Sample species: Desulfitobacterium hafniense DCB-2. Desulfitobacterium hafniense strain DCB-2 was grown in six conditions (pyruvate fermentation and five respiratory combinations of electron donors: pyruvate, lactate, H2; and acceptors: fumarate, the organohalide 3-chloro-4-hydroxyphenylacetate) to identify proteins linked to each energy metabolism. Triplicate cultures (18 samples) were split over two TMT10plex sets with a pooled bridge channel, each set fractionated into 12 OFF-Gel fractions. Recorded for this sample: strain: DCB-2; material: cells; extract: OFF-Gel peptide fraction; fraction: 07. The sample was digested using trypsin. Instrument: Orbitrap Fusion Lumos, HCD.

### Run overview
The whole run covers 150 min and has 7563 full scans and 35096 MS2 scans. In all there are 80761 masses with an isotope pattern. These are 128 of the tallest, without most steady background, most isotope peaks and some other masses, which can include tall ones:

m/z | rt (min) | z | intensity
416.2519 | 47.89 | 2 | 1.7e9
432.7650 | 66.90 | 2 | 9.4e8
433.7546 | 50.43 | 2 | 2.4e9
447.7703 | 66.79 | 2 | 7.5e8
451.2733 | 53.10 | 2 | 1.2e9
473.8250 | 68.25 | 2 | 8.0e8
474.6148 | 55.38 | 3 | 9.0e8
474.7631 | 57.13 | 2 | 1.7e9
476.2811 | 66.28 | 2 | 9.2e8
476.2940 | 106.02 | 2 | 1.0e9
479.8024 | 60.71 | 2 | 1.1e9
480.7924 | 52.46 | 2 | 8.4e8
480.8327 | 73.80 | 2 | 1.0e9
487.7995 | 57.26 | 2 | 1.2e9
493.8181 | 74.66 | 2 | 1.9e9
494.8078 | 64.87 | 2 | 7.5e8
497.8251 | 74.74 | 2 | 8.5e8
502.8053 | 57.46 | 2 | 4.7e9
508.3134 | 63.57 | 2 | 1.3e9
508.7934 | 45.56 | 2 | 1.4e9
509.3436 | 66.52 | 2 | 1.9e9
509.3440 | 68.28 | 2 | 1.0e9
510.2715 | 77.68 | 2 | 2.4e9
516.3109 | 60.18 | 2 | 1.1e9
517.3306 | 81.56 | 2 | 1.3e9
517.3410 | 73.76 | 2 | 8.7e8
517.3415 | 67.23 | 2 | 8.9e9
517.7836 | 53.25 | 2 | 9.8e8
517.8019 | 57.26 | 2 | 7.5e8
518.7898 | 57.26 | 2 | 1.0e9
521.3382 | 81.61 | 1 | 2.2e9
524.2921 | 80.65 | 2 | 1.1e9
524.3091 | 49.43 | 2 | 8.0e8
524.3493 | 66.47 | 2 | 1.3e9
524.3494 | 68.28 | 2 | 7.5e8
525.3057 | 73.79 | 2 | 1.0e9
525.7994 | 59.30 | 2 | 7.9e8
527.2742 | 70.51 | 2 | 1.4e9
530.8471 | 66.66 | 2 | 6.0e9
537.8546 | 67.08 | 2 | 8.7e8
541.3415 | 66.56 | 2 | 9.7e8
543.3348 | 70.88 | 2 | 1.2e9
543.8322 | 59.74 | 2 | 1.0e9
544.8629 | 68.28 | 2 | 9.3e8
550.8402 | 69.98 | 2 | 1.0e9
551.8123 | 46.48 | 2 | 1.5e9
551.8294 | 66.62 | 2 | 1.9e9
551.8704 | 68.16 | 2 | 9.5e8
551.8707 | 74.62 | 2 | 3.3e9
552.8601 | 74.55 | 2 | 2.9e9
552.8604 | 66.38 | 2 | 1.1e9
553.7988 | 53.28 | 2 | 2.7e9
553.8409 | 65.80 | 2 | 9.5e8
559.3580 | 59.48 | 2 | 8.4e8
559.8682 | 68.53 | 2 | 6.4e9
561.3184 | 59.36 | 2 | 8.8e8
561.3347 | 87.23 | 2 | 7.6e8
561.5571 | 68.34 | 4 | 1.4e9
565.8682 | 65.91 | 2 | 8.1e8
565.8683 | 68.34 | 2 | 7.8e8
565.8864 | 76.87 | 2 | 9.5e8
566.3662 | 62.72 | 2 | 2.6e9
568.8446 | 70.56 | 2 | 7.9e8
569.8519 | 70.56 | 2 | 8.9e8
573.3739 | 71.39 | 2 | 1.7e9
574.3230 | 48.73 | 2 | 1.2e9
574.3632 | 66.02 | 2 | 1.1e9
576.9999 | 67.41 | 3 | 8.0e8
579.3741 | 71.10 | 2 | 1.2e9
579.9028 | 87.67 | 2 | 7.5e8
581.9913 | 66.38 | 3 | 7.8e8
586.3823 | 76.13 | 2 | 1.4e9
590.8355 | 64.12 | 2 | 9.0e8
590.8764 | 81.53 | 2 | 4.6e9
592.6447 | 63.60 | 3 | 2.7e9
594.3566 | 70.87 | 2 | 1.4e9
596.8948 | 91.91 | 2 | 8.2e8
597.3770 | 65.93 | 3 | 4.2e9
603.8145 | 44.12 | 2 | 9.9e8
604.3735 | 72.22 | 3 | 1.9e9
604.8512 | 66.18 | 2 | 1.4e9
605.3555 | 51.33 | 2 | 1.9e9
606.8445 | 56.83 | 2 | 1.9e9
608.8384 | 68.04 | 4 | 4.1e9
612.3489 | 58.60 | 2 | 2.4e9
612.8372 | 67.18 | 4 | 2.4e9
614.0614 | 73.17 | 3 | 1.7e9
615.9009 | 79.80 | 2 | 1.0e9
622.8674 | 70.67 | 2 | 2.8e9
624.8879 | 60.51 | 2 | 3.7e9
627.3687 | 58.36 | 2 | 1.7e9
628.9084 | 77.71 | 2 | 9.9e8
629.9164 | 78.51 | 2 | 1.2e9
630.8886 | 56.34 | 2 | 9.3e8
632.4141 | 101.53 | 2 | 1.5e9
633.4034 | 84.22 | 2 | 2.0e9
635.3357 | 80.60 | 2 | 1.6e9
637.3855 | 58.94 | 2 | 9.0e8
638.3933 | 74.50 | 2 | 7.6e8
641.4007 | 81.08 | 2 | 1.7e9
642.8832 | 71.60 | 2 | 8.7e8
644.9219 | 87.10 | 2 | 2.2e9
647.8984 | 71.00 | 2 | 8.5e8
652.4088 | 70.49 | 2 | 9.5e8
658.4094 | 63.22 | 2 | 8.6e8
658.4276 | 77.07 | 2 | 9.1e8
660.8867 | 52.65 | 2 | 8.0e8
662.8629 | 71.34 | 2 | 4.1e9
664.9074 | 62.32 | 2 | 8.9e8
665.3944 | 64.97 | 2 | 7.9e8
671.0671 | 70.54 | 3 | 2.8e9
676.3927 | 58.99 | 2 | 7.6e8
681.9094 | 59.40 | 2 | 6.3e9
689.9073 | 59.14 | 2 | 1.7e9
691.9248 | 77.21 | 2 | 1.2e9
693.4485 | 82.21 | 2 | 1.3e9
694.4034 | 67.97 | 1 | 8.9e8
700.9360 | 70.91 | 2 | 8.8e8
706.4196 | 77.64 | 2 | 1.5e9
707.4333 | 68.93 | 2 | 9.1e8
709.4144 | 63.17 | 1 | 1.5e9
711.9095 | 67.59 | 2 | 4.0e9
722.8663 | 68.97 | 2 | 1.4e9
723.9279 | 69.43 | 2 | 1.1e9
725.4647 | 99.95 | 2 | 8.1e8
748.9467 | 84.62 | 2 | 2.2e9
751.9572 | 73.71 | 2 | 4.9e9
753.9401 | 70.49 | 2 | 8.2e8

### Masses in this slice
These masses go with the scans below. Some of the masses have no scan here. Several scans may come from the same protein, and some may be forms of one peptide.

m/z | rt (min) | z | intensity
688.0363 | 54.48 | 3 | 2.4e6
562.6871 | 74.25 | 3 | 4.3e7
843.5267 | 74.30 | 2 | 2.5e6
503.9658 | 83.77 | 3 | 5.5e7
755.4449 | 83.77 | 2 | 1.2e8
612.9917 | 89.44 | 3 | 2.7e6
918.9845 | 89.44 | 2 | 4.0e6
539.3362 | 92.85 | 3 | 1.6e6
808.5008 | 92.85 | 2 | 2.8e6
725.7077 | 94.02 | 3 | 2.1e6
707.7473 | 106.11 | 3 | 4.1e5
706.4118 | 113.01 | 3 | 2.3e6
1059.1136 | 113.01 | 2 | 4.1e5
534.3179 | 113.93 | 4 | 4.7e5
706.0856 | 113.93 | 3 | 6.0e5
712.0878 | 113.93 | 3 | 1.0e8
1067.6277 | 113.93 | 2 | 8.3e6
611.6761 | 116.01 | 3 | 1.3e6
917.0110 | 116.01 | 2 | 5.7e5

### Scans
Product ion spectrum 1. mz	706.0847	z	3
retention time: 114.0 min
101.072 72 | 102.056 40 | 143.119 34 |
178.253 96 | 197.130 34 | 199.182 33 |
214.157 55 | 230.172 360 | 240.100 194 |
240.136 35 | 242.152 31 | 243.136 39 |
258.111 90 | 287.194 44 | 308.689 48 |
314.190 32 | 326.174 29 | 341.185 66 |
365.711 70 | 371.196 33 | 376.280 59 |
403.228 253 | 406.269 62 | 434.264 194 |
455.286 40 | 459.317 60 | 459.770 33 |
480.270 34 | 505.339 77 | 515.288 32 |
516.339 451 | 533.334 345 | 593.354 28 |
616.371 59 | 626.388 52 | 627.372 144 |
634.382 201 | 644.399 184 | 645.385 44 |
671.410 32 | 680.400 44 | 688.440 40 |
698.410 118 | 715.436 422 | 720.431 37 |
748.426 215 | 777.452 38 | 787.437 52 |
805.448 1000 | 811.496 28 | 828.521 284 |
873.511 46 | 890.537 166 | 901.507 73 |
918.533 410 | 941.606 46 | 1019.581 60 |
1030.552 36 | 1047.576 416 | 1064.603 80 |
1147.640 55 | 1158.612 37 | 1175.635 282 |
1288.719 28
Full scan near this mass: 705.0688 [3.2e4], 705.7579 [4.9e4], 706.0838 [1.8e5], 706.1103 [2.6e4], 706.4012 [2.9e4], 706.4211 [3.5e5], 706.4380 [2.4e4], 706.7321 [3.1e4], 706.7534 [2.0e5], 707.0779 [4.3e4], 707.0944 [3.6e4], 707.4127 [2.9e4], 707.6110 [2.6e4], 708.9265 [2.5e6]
Annotated peaks: y1 (376.280), y2 (459.317), y3 (516.339), y4 (644.399), y5 (715.436), y6 (828.521), y7 (941.606), b1 (287.194), b2 (434.264), b3 (533.334), b4 (634.382), b5 (748.426), b6 (805.448), b7 (918.533), b8 (1047.576), b9 (1175.635), b10 (1288.719), y4-H2O (626.388), y4-NH3 (627.372), y4-NH3(2+) (314.190), y5-NH3 (698.410), y6-NH3 (811.496), b4-H2O (616.371), b6-H2O (787.437), b7-NH3 (901.507), b8-NH3 (1030.552), b9-NH3 (1158.612), a2 (406.269), a3 (505.339), a5 (720.431), a6 (777.452), a7 (890.537), a8 (1019.581), a9 (1147.640), internal-QI-CO (214.157), internal-EQ-H2O (240.100), internal-QI (242.152), internal-LE (243.136), internal-EQ (258.111), internal-LEQ (371.196), immonium Q (101.072), immonium E (102.056), cleaved tag (230.172)
Candidates:
  [TMT6plex]-GFVTNGLEQIIAQGT[Dehydrated]K[TMT6plex] - fairly high, 90%
From: Oxidoreductase FAD/NAD(P)-binding domain protein (Dhaf_3502, B8FQ59)

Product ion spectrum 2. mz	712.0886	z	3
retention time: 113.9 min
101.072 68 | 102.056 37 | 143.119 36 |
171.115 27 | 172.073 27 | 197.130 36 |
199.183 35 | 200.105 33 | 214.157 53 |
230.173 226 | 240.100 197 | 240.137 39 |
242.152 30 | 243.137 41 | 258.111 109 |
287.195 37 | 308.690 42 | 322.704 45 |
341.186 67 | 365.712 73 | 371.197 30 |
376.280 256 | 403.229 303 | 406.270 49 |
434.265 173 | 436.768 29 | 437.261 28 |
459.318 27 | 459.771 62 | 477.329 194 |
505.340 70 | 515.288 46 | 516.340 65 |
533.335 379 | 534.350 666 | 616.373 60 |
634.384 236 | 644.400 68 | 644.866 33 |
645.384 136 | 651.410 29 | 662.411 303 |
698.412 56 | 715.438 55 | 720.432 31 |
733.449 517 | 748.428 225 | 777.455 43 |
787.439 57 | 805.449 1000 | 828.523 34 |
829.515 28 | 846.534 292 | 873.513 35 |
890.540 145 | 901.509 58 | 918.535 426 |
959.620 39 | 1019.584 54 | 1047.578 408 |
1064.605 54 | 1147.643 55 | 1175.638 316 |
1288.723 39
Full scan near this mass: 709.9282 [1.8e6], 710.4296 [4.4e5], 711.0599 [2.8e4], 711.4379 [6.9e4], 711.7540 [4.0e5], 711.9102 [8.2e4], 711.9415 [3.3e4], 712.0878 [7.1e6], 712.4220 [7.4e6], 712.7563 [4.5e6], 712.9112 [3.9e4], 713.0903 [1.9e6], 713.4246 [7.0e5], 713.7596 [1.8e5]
Compared with scan 1, the neutral mass is about 18.01 Da heavier. The peaks in common include that scan's b4, b5, b6, b7, b8, b9, b10 and y1. Moved by the same mass: scan 1's y2 to 477.329, y3 to 534.350, y4 to 662.411, y5 to 733.449, y6 to 846.534.
Annotated peaks: y1 (376.280), y2 (477.329), y3 (534.350), y4 (662.411), y5 (733.449), y6 (846.534), y7 (959.620), b1 (287.195), b2 (434.265), b3 (533.335), b4 (634.384), b5 (748.428), b6 (805.449), b7 (918.535), b8 (1047.578), b9 (1175.638), b10 (1288.723), y2-H2O (459.318), y3-H2O (516.340), y4-H2O (644.400), y4-NH3 (645.384), y4-H2O(2+) (322.704), y5-H2O (715.438), y6-H2O (828.523), y6-NH3 (829.515), b4-H2O (616.373), b6-H2O (787.439), b7-NH3 (901.509), a2 (406.270), a3 (505.340), a5 (720.432), a6 (777.455), a7 (890.540), a8 (1019.584), a9 (1147.643), internal-GL-CO (143.119), internal-GL (171.115), internal-NG (172.073), internal-AQ (200.105), internal-QI-CO (214.157), internal-EQ-H2O (240.100), internal-QI (242.152), internal-LE (243.137), internal-EQ (258.111), internal-LEQ (371.197), immonium Q (101.072), immonium E (102.056), cleaved tag (230.173)
Candidates:
  [TMT6plex]-GFVTNGLEQIIAQGTK[TMT6plex] - high, 99%
From: Oxidoreductase FAD/NAD(P)-binding domain protein (Dhaf_3502, B8FQ59)

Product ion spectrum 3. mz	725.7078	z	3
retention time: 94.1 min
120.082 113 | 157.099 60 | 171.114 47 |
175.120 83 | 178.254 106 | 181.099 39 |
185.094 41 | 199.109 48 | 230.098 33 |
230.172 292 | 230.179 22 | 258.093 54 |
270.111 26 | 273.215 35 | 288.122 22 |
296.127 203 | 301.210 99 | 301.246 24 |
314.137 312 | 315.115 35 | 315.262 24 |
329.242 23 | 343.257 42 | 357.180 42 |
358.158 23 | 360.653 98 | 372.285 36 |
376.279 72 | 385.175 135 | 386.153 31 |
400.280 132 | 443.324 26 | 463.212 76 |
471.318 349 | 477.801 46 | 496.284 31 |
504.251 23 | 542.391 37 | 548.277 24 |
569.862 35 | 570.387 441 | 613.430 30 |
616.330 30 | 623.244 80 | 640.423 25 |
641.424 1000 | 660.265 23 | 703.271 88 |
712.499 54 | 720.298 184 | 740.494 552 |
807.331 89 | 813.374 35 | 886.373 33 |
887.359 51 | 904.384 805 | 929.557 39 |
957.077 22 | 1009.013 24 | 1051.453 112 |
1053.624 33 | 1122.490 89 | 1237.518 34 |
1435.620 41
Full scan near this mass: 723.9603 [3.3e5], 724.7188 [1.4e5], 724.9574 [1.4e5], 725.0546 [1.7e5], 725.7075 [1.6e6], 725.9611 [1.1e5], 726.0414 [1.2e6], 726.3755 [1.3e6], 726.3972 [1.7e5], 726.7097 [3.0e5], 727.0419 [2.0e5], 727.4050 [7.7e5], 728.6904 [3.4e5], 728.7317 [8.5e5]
Annotated peaks: y1 (175.120), y4 (463.212), y5 (623.244), y6 (720.298), y6(2+) (360.653), y7 (807.331), y8 (904.384), y9 (1051.453), y10 (1122.490), y11 (1237.518), y13 (1435.620), b1 (301.210), b2 (400.280), b3 (471.318), b4 (570.387), b5 (641.424), b6 (740.494), b9 (1053.624), y6-NH3 (703.271), y8-H2O (886.373), y8-NH3 (887.359), a1 (273.215), a2 (372.285), a3 (443.324), a4 (542.391), a5 (613.430), a6 (712.499), internal-PS-CO (157.099), internal-VA (171.114), internal-PT-H2O (181.099), internal-PS (185.094), internal-PT (199.109), internal-PC[Carbamidomethyl]-CO (230.098), internal-PC[Carbamidomethyl] (258.093), internal-TDA-H2O (270.111), internal-TDA (288.122), internal-PTD-H2O (296.127), internal-PTD (314.137), internal-PC[Carbamidomethyl]G (315.115), internal-PTDA (385.175), internal-PC[Carbamidomethyl]GA (386.153), immonium F (120.082), cleaved tag (230.172)
Candidates:
  [TMT6plex]-AVAVAVPTDAFPSPC[Carbamidomethyl]GAC[Carbamidomethyl]R - high, 99%
From: Cytidine deaminase (Dhaf_4276, B8FUL1)

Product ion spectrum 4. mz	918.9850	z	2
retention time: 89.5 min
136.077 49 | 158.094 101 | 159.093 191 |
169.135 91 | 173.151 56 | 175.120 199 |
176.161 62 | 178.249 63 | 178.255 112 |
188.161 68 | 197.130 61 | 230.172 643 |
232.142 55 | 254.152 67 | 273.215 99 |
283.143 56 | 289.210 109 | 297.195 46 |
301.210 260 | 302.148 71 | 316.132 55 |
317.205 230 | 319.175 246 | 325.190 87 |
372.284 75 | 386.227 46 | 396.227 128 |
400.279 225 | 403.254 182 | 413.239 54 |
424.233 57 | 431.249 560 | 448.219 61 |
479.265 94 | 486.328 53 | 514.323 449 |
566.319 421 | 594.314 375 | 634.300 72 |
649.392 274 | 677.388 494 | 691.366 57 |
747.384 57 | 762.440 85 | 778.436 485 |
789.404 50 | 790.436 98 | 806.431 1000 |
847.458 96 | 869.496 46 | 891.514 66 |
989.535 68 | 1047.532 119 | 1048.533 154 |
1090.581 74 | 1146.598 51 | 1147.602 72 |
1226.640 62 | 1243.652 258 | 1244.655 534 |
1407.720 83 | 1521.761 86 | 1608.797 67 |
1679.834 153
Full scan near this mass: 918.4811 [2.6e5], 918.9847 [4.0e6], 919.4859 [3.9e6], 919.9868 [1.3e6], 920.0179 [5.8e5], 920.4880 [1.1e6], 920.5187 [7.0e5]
Annotated peaks: y1 (175.120), y2 (232.142), y3 (319.175), y4 (448.219), y5 (634.300), y6 (747.384), y10 (1047.532), y11 (1146.598), y12 (1243.652), b1 (317.205), b2 (431.249), b3 (594.314), b4 (691.366), b5 (790.436), b6 (847.458), b8 (989.535), b9 (1090.581), y1-NH3 (158.094), y3-NH3 (302.148), b2-H2O (413.239), a1 (289.210), a2 (403.254), a3 (566.319), a5 (762.440), internal-PVG (254.152), internal-PVGA (325.190), internal-PVGAA (396.227), immonium Y (136.077), immonium W (159.093), cleaved tag (230.172), y10 iso1 (1048.533), y11 iso1 (1147.602)
Candidates:
  [TMT6plex]-SNYPVGAATLWESGR - high, 99%
From: Cytidine deaminase (Dhaf_4276, B8FUL1)

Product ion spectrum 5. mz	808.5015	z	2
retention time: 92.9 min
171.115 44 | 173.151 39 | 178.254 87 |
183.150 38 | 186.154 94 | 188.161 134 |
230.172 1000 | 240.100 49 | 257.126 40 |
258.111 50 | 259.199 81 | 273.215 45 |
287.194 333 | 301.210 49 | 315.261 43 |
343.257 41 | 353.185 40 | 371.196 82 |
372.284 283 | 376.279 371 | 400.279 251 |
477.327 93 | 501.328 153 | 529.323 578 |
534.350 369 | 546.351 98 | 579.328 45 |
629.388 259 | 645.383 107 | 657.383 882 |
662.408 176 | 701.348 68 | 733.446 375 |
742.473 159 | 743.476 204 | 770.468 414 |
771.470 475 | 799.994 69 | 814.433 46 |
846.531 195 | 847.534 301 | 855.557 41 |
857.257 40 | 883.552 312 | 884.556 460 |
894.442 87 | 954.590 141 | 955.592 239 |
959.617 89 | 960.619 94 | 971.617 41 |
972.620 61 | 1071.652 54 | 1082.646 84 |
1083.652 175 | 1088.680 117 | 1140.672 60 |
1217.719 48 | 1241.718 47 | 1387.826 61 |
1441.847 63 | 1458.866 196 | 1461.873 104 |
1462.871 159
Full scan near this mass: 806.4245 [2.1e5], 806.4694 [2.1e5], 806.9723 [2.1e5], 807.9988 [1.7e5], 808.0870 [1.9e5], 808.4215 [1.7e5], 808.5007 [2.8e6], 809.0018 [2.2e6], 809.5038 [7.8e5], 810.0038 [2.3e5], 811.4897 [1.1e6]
Relative to scan 2, the neutral mass is about 518.26 Da lighter. The peaks in common include scan 2's b1, y1, y2, y3, y4, y5, y6 and y7. Shifted by that mass: scan 2's b7 to 400.279 (b2 here), b8 to 529.323 (b3 here), b9 to 657.383 (b4 here), b10 to 770.468 (b5 here).
Annotated peaks: y1 (376.279), y2 (477.327), y3 (534.350), y4 (662.408), y5 (733.446), y6 (846.531), y7 (959.617), b1 (287.194), b2 (400.279), b3 (529.323), b4 (657.383), b5 (770.468), b6 (883.552), b7 (954.590), b8 (1082.646), y4-NH3 (645.383), a1 (259.199), a2 (372.284), a3 (501.328), a4 (629.388), a5 (742.473), a6 (855.557), internal-EQ-H2O (240.100), internal-AQG (257.126), internal-EQ (258.111), internal-LEQ-H2O (353.185), internal-LEQ (371.196), cleaved tag (230.172), y7 iso1 (960.619)
Candidates:
  [TMT6plex]-GLEQIIAQGTK[TMT6plex] - high, 99%
From: Oxidoreductase FAD/NAD(P)-binding domain protein (Dhaf_3502, B8FQ59)

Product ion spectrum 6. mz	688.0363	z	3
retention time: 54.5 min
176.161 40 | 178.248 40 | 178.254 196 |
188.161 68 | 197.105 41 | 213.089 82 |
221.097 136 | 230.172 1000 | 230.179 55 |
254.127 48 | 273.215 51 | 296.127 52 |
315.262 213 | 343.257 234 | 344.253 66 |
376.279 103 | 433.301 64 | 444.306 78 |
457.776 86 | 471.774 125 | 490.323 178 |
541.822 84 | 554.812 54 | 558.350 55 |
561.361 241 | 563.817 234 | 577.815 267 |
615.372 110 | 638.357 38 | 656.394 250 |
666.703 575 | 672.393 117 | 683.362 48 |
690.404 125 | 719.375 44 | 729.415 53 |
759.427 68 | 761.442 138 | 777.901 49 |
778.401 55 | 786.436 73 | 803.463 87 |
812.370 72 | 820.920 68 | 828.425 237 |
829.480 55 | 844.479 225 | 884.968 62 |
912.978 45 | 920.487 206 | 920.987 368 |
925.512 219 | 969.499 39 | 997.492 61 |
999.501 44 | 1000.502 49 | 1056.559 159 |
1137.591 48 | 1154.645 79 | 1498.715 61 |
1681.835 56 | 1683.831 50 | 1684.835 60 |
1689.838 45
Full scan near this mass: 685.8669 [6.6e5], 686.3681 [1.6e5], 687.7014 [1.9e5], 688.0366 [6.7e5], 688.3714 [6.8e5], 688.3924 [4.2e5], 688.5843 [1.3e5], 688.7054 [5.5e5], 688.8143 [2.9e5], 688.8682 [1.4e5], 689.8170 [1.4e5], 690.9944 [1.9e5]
Annotated peaks: y1 (376.279), y2 (433.301), y3 (490.323), y4 (561.361), y5 (690.404), y6 (761.442), b1 (343.257), b2 (444.306), b4 (558.350), b5 (615.372), b6 (672.393), b7 (729.415), b8 (786.436), b9(2+) (471.774), b11(2+) (577.815), y7-CH4SO (844.479), y9-CH4SO (1056.559), b9-NH3 (925.512), b11-NH3 (1137.591), a1 (315.262), parent-CH4SO(3+) (666.703), cleaved tag (230.172)
Candidates:
  [TMT6plex]-ITGGGGGGRPDM[Oxidation]AQ[Deamidated]AGGK[TMT6plex] - high, 99%
From: Alanine--tRNA ligase (alaS, Q24UT2)

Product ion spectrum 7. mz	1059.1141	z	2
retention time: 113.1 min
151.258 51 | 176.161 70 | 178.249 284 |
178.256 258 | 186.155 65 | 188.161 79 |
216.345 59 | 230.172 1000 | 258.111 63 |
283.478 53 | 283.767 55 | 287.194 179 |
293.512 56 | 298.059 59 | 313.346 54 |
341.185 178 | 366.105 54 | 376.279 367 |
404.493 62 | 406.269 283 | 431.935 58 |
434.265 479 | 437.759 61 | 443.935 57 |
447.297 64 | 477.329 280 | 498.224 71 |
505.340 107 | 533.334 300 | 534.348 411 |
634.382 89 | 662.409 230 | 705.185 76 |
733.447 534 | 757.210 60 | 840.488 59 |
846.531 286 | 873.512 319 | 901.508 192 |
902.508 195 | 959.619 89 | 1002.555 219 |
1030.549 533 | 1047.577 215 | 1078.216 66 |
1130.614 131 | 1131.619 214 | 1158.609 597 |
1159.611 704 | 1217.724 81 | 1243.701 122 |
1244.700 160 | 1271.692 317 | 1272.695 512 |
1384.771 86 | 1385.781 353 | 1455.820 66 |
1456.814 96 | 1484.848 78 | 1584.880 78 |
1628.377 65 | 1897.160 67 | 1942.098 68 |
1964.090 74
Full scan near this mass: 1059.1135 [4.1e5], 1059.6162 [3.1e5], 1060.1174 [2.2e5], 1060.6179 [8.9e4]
Against scan 2, the neutral mass is about 17.03 Da lighter. Recurring here: that scan's b4, y1, y2, y3, y4, y5, y6 and y7. Moved by the same mass: that scan's b7 to 901.508, b8 to 1030.549, b9 to 1158.609, b10 to 1271.692.
Annotated peaks: y1 (376.279), y2 (477.329), y3 (534.348), y4 (662.409), y5 (733.447), y6 (846.531), y7 (959.619), y13 (1584.880), b1 (287.194), b2 (434.265), b3 (533.334), b4 (634.382), b7 (901.508), b8 (1030.549), b9 (1158.609), b10 (1271.692), b11 (1384.771), b12 (1455.820), a2 (406.269), a3 (505.340), a7 (873.512), a8 (1002.555), a9 (1130.614), a10 (1243.701), internal-EQ (258.111), cleaved tag (230.172), b7 iso1 (902.508), b9 iso1 (1159.611), a10 iso1 (1244.700), b12 iso1 (1456.814)
Candidates:
  [TMT6plex]-GFVTN[Ammonia-loss]GLEQIIAQGTK[TMT6plex] - medium, 70%
  other - very low, 30%
From: Oxidoreductase FAD/NAD(P)-binding domain protein (Dhaf_3502, B8FQ59), if the peptide is right

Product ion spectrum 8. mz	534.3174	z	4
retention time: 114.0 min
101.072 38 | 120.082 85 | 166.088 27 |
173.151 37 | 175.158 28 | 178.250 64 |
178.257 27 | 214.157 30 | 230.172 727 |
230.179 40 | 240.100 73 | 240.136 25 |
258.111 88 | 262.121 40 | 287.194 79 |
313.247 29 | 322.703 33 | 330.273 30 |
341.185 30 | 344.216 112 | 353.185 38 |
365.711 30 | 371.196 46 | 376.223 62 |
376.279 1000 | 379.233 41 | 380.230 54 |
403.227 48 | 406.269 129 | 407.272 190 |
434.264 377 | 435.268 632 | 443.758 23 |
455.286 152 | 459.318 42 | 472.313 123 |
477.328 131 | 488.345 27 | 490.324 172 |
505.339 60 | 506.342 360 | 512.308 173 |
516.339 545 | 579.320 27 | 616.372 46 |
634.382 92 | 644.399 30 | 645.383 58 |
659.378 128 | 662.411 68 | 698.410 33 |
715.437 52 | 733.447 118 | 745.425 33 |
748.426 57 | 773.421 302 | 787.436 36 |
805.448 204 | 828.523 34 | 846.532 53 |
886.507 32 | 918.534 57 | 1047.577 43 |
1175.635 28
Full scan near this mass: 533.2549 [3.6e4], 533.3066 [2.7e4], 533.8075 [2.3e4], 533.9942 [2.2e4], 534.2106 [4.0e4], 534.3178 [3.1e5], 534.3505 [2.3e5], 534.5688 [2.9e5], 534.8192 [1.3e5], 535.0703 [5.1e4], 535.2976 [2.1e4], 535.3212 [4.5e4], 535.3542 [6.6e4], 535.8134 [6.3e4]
Same neutral mass as scan 2, at another charge and at about the same time. Recurring here: scan 2's b7, b8, b9, y1, y2, y4, y5 and y6.
Annotated peaks: y1 (376.279), y2 (477.328), y4 (662.411), y5 (733.447), y6 (846.532), b1 (287.194), b2 (434.264), b4 (634.382), b5 (748.426), b6 (805.448), b7 (918.534), b8 (1047.577), b9 (1175.635), y2-H2O (459.318), y3-H2O (516.339), y4-H2O (644.399), y4-NH3 (645.383), y4-H2O(2+) (322.703), y5-H2O (715.437), y6-H2O (828.523), b4-H2O (616.372), b6-H2O (787.436), a2 (406.269), a3 (505.339), internal-EQ-H2O (240.100), internal-EQ (258.111), internal-LEQ-H2O (353.185), internal-LEQ (371.196), immonium Q (101.072), immonium F (120.082), cleaved tag (230.172)
Candidates:
  [TMT6plex]-GFVTNGLEQIIAQGTK[TMT6plex] - high, 99%
From: Oxidoreductase FAD/NAD(P)-binding domain protein (Dhaf_3502, B8FQ59)

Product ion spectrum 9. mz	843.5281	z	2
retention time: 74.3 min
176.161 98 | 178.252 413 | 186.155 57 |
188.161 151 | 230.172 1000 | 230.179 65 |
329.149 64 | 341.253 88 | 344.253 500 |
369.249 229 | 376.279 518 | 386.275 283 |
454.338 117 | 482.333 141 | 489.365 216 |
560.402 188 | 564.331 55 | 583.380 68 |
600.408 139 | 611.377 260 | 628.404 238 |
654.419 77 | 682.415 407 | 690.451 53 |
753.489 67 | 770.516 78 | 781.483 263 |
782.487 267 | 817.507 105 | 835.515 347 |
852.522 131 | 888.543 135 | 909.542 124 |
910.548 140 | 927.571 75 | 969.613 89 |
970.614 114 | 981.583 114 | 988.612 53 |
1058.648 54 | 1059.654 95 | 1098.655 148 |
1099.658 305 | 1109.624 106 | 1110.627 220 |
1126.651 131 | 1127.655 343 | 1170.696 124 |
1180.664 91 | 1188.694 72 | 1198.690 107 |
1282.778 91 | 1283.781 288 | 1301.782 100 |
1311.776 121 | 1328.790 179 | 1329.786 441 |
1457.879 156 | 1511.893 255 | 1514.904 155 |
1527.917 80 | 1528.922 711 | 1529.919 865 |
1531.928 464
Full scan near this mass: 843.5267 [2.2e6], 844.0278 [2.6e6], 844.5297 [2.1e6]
Annotated peaks: y1 (376.279), y2 (489.365), y3 (560.402), y6 (817.507), y7 (888.543), y9 (1058.648), b1 (386.275), b3 (628.404), b9 (1126.651), y11-H2O (1282.778), b2-NH3 (482.333), b3-NH3 (611.377), b4-NH3 (682.415), b5-NH3 (781.483), b6-NH3 (852.522), b7-NH3 (909.542), b9-NH3 (1109.624), b10-NH3 (1180.664), a3 (600.408), a9 (1098.655), internal-AGAE (329.149), cleaved tag (230.172), b5-NH3 iso1 (782.487), b7-NH3 iso1 (910.548)
Candidates:
  [TMT6plex]-RIEAVAGAEALK[TMT6plex] - high, 99%
From: Alanine--tRNA ligase (alaS, Q24UT2)

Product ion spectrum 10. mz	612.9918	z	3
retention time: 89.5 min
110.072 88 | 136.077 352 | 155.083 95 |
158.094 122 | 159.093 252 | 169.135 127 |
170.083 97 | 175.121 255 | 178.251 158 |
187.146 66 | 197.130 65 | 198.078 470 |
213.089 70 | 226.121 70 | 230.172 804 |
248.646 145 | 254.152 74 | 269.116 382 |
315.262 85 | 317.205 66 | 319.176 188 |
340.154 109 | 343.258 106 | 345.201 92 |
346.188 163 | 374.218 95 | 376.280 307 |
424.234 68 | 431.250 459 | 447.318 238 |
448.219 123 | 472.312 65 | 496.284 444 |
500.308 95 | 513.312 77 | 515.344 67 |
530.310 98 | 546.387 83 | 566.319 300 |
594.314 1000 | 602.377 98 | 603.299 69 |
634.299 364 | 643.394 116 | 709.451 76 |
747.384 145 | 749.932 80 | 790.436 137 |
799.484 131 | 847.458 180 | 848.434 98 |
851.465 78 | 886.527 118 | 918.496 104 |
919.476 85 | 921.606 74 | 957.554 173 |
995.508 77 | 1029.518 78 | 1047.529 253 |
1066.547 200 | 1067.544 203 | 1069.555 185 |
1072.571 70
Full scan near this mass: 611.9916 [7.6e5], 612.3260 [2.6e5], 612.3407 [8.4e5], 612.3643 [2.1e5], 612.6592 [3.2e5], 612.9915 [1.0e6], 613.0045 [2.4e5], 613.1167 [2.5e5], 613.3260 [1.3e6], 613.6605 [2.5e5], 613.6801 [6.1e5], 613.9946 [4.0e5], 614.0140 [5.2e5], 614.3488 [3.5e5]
The same neutral mass as scan 4, at another charge and at about the same time. Recurring here: scan 4's b5, b6, y1, y3, y4, y5, y6 and y10.
Annotated peaks: y1 (175.121), y3 (319.176), y4 (448.219), y5 (634.299), y6 (747.384), y7 (848.434), y8 (919.476), y10 (1047.529), b1 (317.205), b2 (431.250), b3 (594.314), b5 (790.436), b6 (847.458), b7 (918.496), y1-NH3 (158.094), y10-H2O (1029.518), b9-H2O (1072.571), a3 (566.319), internal-PV-CO (169.135), internal-PV (197.130), internal-PVG (254.152), immonium Y (136.077), immonium W (159.093), cleaved tag (230.172)
Candidates:
  [TMT6plex]-SNYPVGAATLWESGR - high, 99%
From: Cytidine deaminase (Dhaf_4276, B8FUL1)

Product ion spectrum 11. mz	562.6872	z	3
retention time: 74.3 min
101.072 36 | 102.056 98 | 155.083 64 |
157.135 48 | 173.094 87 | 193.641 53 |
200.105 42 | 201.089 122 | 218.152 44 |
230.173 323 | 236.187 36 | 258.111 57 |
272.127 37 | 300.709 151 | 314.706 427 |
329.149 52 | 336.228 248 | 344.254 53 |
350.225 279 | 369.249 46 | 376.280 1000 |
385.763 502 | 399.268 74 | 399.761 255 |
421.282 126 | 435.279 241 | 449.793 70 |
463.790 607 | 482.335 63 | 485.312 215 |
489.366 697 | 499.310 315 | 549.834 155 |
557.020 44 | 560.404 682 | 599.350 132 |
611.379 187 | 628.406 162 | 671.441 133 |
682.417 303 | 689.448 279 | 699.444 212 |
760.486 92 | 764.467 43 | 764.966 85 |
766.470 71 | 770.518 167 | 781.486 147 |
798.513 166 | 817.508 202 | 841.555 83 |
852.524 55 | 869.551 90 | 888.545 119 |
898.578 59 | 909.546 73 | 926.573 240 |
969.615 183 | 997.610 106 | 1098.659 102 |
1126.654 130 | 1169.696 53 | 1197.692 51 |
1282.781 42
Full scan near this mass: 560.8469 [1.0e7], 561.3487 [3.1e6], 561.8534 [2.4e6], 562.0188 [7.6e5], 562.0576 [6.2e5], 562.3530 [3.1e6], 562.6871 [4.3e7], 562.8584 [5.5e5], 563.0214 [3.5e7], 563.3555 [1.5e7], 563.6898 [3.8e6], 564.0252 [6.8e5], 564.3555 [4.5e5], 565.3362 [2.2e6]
The same neutral mass as scan 9, at another charge and at about the same time. The peaks in common include that scan's b3, b9, y1, y2, y3, y6 and y7.
Annotated peaks: y1 (376.280), y2 (489.366), y3 (560.404), y4 (689.448), y5 (760.486), y6 (817.508), y7 (888.545), b1(2+) (193.641), b3 (628.406), b3(2+) (314.706), b4 (699.444), b4(2+) (350.225), b5 (798.513), b5(2+) (399.761), b6 (869.551), b6(2+) (435.279), b7 (926.573), b7(2+) (463.790), b8 (997.610), b8(2+) (499.310), b9 (1126.654), b10 (1197.692), b10(2+) (599.350), y4-H2O (671.441), y10-H2O (1169.696), y11-H2O (1282.781), b2-NH3 (482.335), b3-NH3 (611.379), b4-NH3 (682.417), b5-NH3 (781.486), b6-NH3 (852.524), b7-NH3 (909.546), a5 (770.518), a6 (841.555), a7 (898.578), a8 (969.615), a9 (1098.659), internal-EA-CO (173.094), internal-AGA (200.105), internal-EA (201.089), internal-GAE (258.111), internal-AEA (272.127), internal-AGAE (329.149), immonium E (102.056), cleaved tag (230.173)
Candidates:
  [TMT6plex]-RIEAVAGAEALK[TMT6plex] - high, 99%
From: Alanine--tRNA ligase (alaS, Q24UT2)

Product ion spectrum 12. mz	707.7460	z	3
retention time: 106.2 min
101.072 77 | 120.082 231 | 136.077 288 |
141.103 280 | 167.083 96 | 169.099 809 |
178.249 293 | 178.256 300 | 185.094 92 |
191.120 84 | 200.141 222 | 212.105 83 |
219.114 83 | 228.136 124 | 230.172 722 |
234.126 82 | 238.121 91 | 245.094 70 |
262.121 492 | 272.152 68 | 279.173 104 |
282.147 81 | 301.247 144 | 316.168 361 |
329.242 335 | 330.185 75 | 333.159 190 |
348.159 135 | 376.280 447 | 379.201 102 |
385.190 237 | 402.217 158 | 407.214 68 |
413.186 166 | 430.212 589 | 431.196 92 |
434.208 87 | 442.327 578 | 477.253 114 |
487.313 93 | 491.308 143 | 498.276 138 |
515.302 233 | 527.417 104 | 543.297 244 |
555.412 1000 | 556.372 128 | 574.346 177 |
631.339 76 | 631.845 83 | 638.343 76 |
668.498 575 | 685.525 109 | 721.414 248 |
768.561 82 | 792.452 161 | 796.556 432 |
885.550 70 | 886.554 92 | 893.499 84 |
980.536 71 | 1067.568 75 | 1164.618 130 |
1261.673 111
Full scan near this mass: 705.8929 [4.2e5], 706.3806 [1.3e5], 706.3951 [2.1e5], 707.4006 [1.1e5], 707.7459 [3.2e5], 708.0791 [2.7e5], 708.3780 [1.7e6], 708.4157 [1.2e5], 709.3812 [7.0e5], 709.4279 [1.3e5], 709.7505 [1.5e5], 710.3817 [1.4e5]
Annotated peaks: y1 (376.280), y2 (491.308), y3 (638.343), b1 (329.242), b2 (442.327), b3 (555.412), b4 (668.498), b5 (796.556), y3-CH4SO (574.346), y4-CH4SO (721.414), y5-CH4SO (792.452), y6-CH4SO (893.499), y7-CH4SO (980.536), y8-CH4SO (1067.568), y9-CH4SO (1164.618), y10-CH4SO (1261.673), a1 (301.247), a3 (527.417), a5 (768.561), internal-PPS (282.147), immonium Q (101.072), immonium F (120.082), cleaved tag (230.172)
Candidates:
  [TMT6plex]-VLLIQPPSSTAFM[Oxidation]DK[TMT6plex] - high, 99%
From: Cobalamin B12-binding domain protein (Dhaf_0906, B8FY82)

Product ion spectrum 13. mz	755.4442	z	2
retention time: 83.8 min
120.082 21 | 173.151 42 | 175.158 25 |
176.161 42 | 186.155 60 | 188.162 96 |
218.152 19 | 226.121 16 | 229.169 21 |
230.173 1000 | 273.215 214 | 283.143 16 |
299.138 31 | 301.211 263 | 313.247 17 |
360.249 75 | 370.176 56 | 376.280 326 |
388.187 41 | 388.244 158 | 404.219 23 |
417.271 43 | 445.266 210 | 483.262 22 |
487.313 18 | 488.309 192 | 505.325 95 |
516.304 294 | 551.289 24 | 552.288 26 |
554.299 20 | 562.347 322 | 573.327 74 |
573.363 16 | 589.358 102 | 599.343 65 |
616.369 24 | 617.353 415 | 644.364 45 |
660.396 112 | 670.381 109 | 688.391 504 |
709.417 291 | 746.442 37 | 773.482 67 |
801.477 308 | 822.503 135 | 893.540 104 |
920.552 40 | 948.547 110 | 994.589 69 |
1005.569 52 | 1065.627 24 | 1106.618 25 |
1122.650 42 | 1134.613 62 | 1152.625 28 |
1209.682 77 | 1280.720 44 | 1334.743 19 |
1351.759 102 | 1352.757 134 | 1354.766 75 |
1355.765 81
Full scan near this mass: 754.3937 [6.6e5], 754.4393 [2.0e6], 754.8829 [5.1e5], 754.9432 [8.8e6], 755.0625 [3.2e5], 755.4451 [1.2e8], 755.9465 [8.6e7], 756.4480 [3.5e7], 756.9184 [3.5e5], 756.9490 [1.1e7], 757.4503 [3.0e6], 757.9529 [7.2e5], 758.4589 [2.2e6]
Annotated peaks: y1 (376.280), y2 (505.325), y3 (562.347), y4 (709.417), y5 (822.503), y6 (893.540), y7 (994.589), y8 (1065.627), y9 (1122.650), y10 (1209.682), b1 (301.211), b2 (388.244), b3 (445.266), b4 (516.304), b5 (617.353), b6 (688.391), b7 (801.477), b8 (948.547), b9 (1005.569), b10 (1134.613), y2-H2O (487.313), b5-H2O (599.343), b6-H2O (670.381), a1 (273.215), a2 (360.249), a3 (417.271), a4 (488.309), a5 (589.358), a6 (660.396), a7 (773.482), a8 (920.552), a10 (1106.618), parent-H2O(2+) (746.442), immonium F (120.082), cleaved tag (230.173)
Candidates:
  [TMT6plex]-ASGATALFGEK[TMT6plex] - high, 99%
From: Alanine--tRNA ligase (alaS, Q24UT2)

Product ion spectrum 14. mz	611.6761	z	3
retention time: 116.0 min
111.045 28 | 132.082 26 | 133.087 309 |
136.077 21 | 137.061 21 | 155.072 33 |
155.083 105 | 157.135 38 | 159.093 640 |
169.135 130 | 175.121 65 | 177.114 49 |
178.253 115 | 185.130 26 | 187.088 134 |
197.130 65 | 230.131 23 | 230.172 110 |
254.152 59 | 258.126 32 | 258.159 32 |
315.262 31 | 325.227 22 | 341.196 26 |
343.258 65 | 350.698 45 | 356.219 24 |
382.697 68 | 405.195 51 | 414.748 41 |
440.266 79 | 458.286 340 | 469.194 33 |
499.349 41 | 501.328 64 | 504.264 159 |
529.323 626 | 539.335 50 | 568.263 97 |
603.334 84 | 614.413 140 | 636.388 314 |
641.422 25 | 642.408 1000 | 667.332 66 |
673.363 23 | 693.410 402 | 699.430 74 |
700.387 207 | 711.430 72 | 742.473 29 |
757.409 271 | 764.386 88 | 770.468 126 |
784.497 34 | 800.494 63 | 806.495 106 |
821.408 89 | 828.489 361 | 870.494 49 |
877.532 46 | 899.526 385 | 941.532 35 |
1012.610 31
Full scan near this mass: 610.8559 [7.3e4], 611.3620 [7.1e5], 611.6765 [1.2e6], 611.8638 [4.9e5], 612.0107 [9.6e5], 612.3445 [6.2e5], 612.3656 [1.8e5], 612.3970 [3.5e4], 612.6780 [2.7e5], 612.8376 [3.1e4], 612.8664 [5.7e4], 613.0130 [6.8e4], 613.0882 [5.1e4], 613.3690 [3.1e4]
Annotated peaks: y1 (175.121), y3 (469.194), y4 (568.263), y5 (667.332), y6 (764.386), y6(2+) (382.697), y7 (821.408), b1 (343.258), b2 (458.286), b3 (529.323), b4 (642.408), b5 (828.489), b6 (899.526), b7 (1012.610), y2-CH4SO (258.159), y3-CH4SO (405.195), y4-CH4SO (504.264), y5-CH4SO (603.334), y6-CH4SO (700.387), y6-CH4SO(2+) (350.698), y7-CH4SO (757.409), y8-CH4SO (870.494), y9-CH4SO (941.532), a1 (315.262), a3 (501.328), a4 (614.413), a5 (800.494), internal-GP (155.083), internal-AI-CO (157.135), internal-PV-CO (169.135), internal-AI (185.130), internal-PV (197.130), internal-WA-CO (230.131), internal-GPV (254.152), internal-WA (258.126), immonium W (159.093), cleaved tag (230.172)
Candidates:
  [TMT6plex]-IDAIWAIGPVVM[Oxidation]M[Oxidation]R - high, 99%
From: Oxidoreductase FAD/NAD(P)-binding domain protein (Dhaf_3502, B8FQ59)

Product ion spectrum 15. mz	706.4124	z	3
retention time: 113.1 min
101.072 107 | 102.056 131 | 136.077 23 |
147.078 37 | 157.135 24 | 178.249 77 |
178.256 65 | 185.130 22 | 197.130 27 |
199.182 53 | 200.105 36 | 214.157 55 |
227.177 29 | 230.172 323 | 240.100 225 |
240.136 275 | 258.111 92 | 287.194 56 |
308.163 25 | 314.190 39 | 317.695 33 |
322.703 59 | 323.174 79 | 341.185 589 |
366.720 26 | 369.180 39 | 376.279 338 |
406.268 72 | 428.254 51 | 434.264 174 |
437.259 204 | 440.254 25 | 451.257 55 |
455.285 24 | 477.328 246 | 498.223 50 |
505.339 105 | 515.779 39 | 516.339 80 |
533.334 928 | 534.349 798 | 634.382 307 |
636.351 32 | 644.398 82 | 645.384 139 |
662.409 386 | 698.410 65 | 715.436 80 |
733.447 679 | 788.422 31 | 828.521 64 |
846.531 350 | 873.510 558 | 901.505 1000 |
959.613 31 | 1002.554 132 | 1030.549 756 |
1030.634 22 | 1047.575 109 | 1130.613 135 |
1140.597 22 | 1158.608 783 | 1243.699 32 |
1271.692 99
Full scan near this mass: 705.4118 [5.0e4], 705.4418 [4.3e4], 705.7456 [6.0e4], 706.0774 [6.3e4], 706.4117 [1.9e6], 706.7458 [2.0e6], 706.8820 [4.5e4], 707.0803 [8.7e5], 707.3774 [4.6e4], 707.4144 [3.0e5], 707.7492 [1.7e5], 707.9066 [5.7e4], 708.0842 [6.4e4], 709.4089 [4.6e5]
Relative to scan 8, this peptide measures about 17.03 Da lighter. Recurring here: scan 8's b1, b2, b4, y1, y2, y4, y5 and y6. Shifted by that mass: scan 8's b6 to 788.422, b7 to 901.505, b8 to 1030.549, b9 to 1158.608.
Annotated peaks: y1 (376.279), y2 (477.328), y3 (534.349), y4 (662.409), y5 (733.447), y6 (846.531), y7 (959.613), b1 (287.194), b2 (434.264), b3 (533.334), b4 (634.382), b6 (788.422), b7 (901.505), b8 (1030.549), b9 (1158.608), b10 (1271.692), y3-H2O (516.339), y4-H2O (644.398), y4-NH3 (645.384), y4-H2O(2+) (322.703), y5-H2O (715.436), y6-H2O (828.521), b9-H2O (1140.597), a2 (406.268), a3 (505.339), a7 (873.510), a8 (1002.554), a9 (1130.613), a10 (1243.699), internal-IA-CO (157.135), internal-IA (185.130), internal-II-CO (199.182), internal-AQ (200.105), internal-II (227.177), internal-EQ-H2O (240.100), internal-EQ (258.111), internal-TN[Ammonia-loss]GL (369.180), immonium Q (101.072), immonium E (102.056), cleaved tag (230.172)
Candidates:
  [TMT6plex]-GFVTN[Ammonia-loss]GLEQIIAQGTK[TMT6plex] - medium, 75%
  other - very low, 25%
From: Oxidoreductase FAD/NAD(P)-binding domain protein (Dhaf_3502, B8FQ59), if the peptide is right

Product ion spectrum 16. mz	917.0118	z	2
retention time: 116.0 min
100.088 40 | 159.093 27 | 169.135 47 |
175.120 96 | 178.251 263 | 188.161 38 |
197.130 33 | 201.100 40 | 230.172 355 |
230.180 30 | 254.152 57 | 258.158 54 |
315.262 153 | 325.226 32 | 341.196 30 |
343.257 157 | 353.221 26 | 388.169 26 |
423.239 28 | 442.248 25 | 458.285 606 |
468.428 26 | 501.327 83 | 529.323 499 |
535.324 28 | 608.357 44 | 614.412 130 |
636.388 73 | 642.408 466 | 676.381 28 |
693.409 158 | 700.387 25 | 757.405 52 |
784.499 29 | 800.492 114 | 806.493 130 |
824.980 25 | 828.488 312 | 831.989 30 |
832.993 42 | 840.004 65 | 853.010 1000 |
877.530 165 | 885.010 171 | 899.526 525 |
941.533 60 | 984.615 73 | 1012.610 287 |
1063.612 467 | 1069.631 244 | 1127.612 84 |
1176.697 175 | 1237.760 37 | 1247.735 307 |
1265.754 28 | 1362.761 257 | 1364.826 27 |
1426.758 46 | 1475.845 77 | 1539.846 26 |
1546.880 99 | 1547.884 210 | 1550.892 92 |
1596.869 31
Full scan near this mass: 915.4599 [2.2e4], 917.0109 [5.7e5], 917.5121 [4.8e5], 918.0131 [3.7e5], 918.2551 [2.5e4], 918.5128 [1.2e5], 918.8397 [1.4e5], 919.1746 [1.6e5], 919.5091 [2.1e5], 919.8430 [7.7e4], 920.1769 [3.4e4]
The same neutral mass as scan 14, at another charge and at about the same time. Shared peaks include that scan's b1, b2, b3, b4, b5, b6, b7 and y1.
Annotated peaks: y1 (175.120), b1 (343.257), b2 (458.285), b3 (529.323), b4 (642.408), b5 (828.488), b6 (899.526), b7 (1012.610), b8 (1069.631), b10 (1265.754), b11 (1364.826), y2-CH4SO (258.158), y6-CH4SO (700.387), y7-CH4SO (757.405), y9-CH4SO (941.533), y10-CH4SO (1127.612), y13-CH4SO (1426.758), b10-H2O (1247.735), a1 (315.262), a3 (501.327), a4 (614.412), a5 (800.492), a7 (984.615), a10 (1237.760), parent-CH4SO(2+) (885.010), internal-PV-CO (169.135), internal-PV (197.130), internal-GPV (254.152), internal-GPVV (353.221), internal-AIWA (442.248), immonium W (159.093), cleaved tag (230.172)
Candidates:
  [TMT6plex]-IDAIWAIGPVVM[Oxidation]M[Oxidation]R - high, 99%
From: Oxidoreductase FAD/NAD(P)-binding domain protein (Dhaf_3502, B8FQ59)

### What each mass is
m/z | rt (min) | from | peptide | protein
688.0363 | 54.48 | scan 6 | [TMT6plex]-ITGGGGGGRPDM[Oxidation]AQ[Deamidated]AGGK[TMT6plex] | alaS
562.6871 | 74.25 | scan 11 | [TMT6plex]-RIEAVAGAEALK[TMT6plex] | alaS
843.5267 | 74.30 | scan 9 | [TMT6plex]-RIEAVAGAEALK[TMT6plex] | alaS
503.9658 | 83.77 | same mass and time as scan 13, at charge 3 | [TMT6plex]-ASGATALFGEK[TMT6plex] | alaS
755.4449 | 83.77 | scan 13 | [TMT6plex]-ASGATALFGEK[TMT6plex] | alaS
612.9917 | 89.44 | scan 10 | [TMT6plex]-SNYPVGAATLWESGR | Cytidine deaminase (B8FUL1)
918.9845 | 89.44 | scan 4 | [TMT6plex]-SNYPVGAATLWESGR | Cytidine deaminase (B8FUL1)
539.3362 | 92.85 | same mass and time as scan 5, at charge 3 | [TMT6plex]-GLEQIIAQGTK[TMT6plex] | Oxidoreductase FAD/NAD(P)-binding domain protein (B8FQ59)
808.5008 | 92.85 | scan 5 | [TMT6plex]-GLEQIIAQGTK[TMT6plex] | Oxidoreductase FAD/NAD(P)-binding domain protein (B8FQ59)
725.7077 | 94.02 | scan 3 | [TMT6plex]-AVAVAVPTDAFPSPC[Carbamidomethyl]GAC[Carbamidomethyl]R | Cytidine deaminase (B8FUL1)
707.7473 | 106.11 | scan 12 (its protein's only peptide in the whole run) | [TMT6plex]-VLLIQPPSSTAFM[Oxidation]DK[TMT6plex] | Cobalamin B12-binding domain protein (B8FY82) (rests on one peptide)
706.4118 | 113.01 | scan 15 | [TMT6plex]-GFVTN[Ammonia-loss]GLEQIIAQGTK[TMT6plex] (uncertain) | Oxidoreductase FAD/NAD(P)-binding domain protein (B8FQ59), if the peptide is right
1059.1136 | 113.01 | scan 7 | [TMT6plex]-GFVTN[Ammonia-loss]GLEQIIAQGTK[TMT6plex] (uncertain) | Oxidoreductase FAD/NAD(P)-binding domain protein (B8FQ59), if the peptide is right
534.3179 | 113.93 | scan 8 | [TMT6plex]-GFVTNGLEQIIAQGTK[TMT6plex] | Oxidoreductase FAD/NAD(P)-binding domain protein (B8FQ59)
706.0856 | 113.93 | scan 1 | [TMT6plex]-GFVTNGLEQIIAQGT[Dehydrated]K[TMT6plex] | Oxidoreductase FAD/NAD(P)-binding domain protein (B8FQ59)
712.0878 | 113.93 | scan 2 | [TMT6plex]-GFVTNGLEQIIAQGTK[TMT6plex] | Oxidoreductase FAD/NAD(P)-binding domain protein (B8FQ59)
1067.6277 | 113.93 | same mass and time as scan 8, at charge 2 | [TMT6plex]-GFVTNGLEQIIAQGTK[TMT6plex] | Oxidoreductase FAD/NAD(P)-binding domain protein (B8FQ59)
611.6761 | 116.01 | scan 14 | [TMT6plex]-IDAIWAIGPVVM[Oxidation]M[Oxidation]R | Oxidoreductase FAD/NAD(P)-binding domain protein (B8FQ59)
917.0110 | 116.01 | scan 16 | [TMT6plex]-IDAIWAIGPVVM[Oxidation]M[Oxidation]R | Oxidoreductase FAD/NAD(P)-binding domain protein (B8FQ59)

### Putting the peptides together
- Scans 1, 2, 5, 8, 14 and 16: 3 peptides of Oxidoreductase FAD/NAD(P)-binding domain protein (Dhaf_3502, B8FQ59). These scans cover residues 167-196 of its 282 residues. Scans 7 and 15 may belong here too.
- Scans 3, 4 and 10: 2 peptides of Cytidine deaminase (Dhaf_4276, B8FUL1). These scans cover residues 31-45 and 81-99 of its 139 residues.
- Scans 6, 9, 11 and 13: 3 peptides of Alanine--tRNA ligase (alaS, Q24UT2). These scans cover residues 637-647, 693-704 and 837-854 of its 875 residues.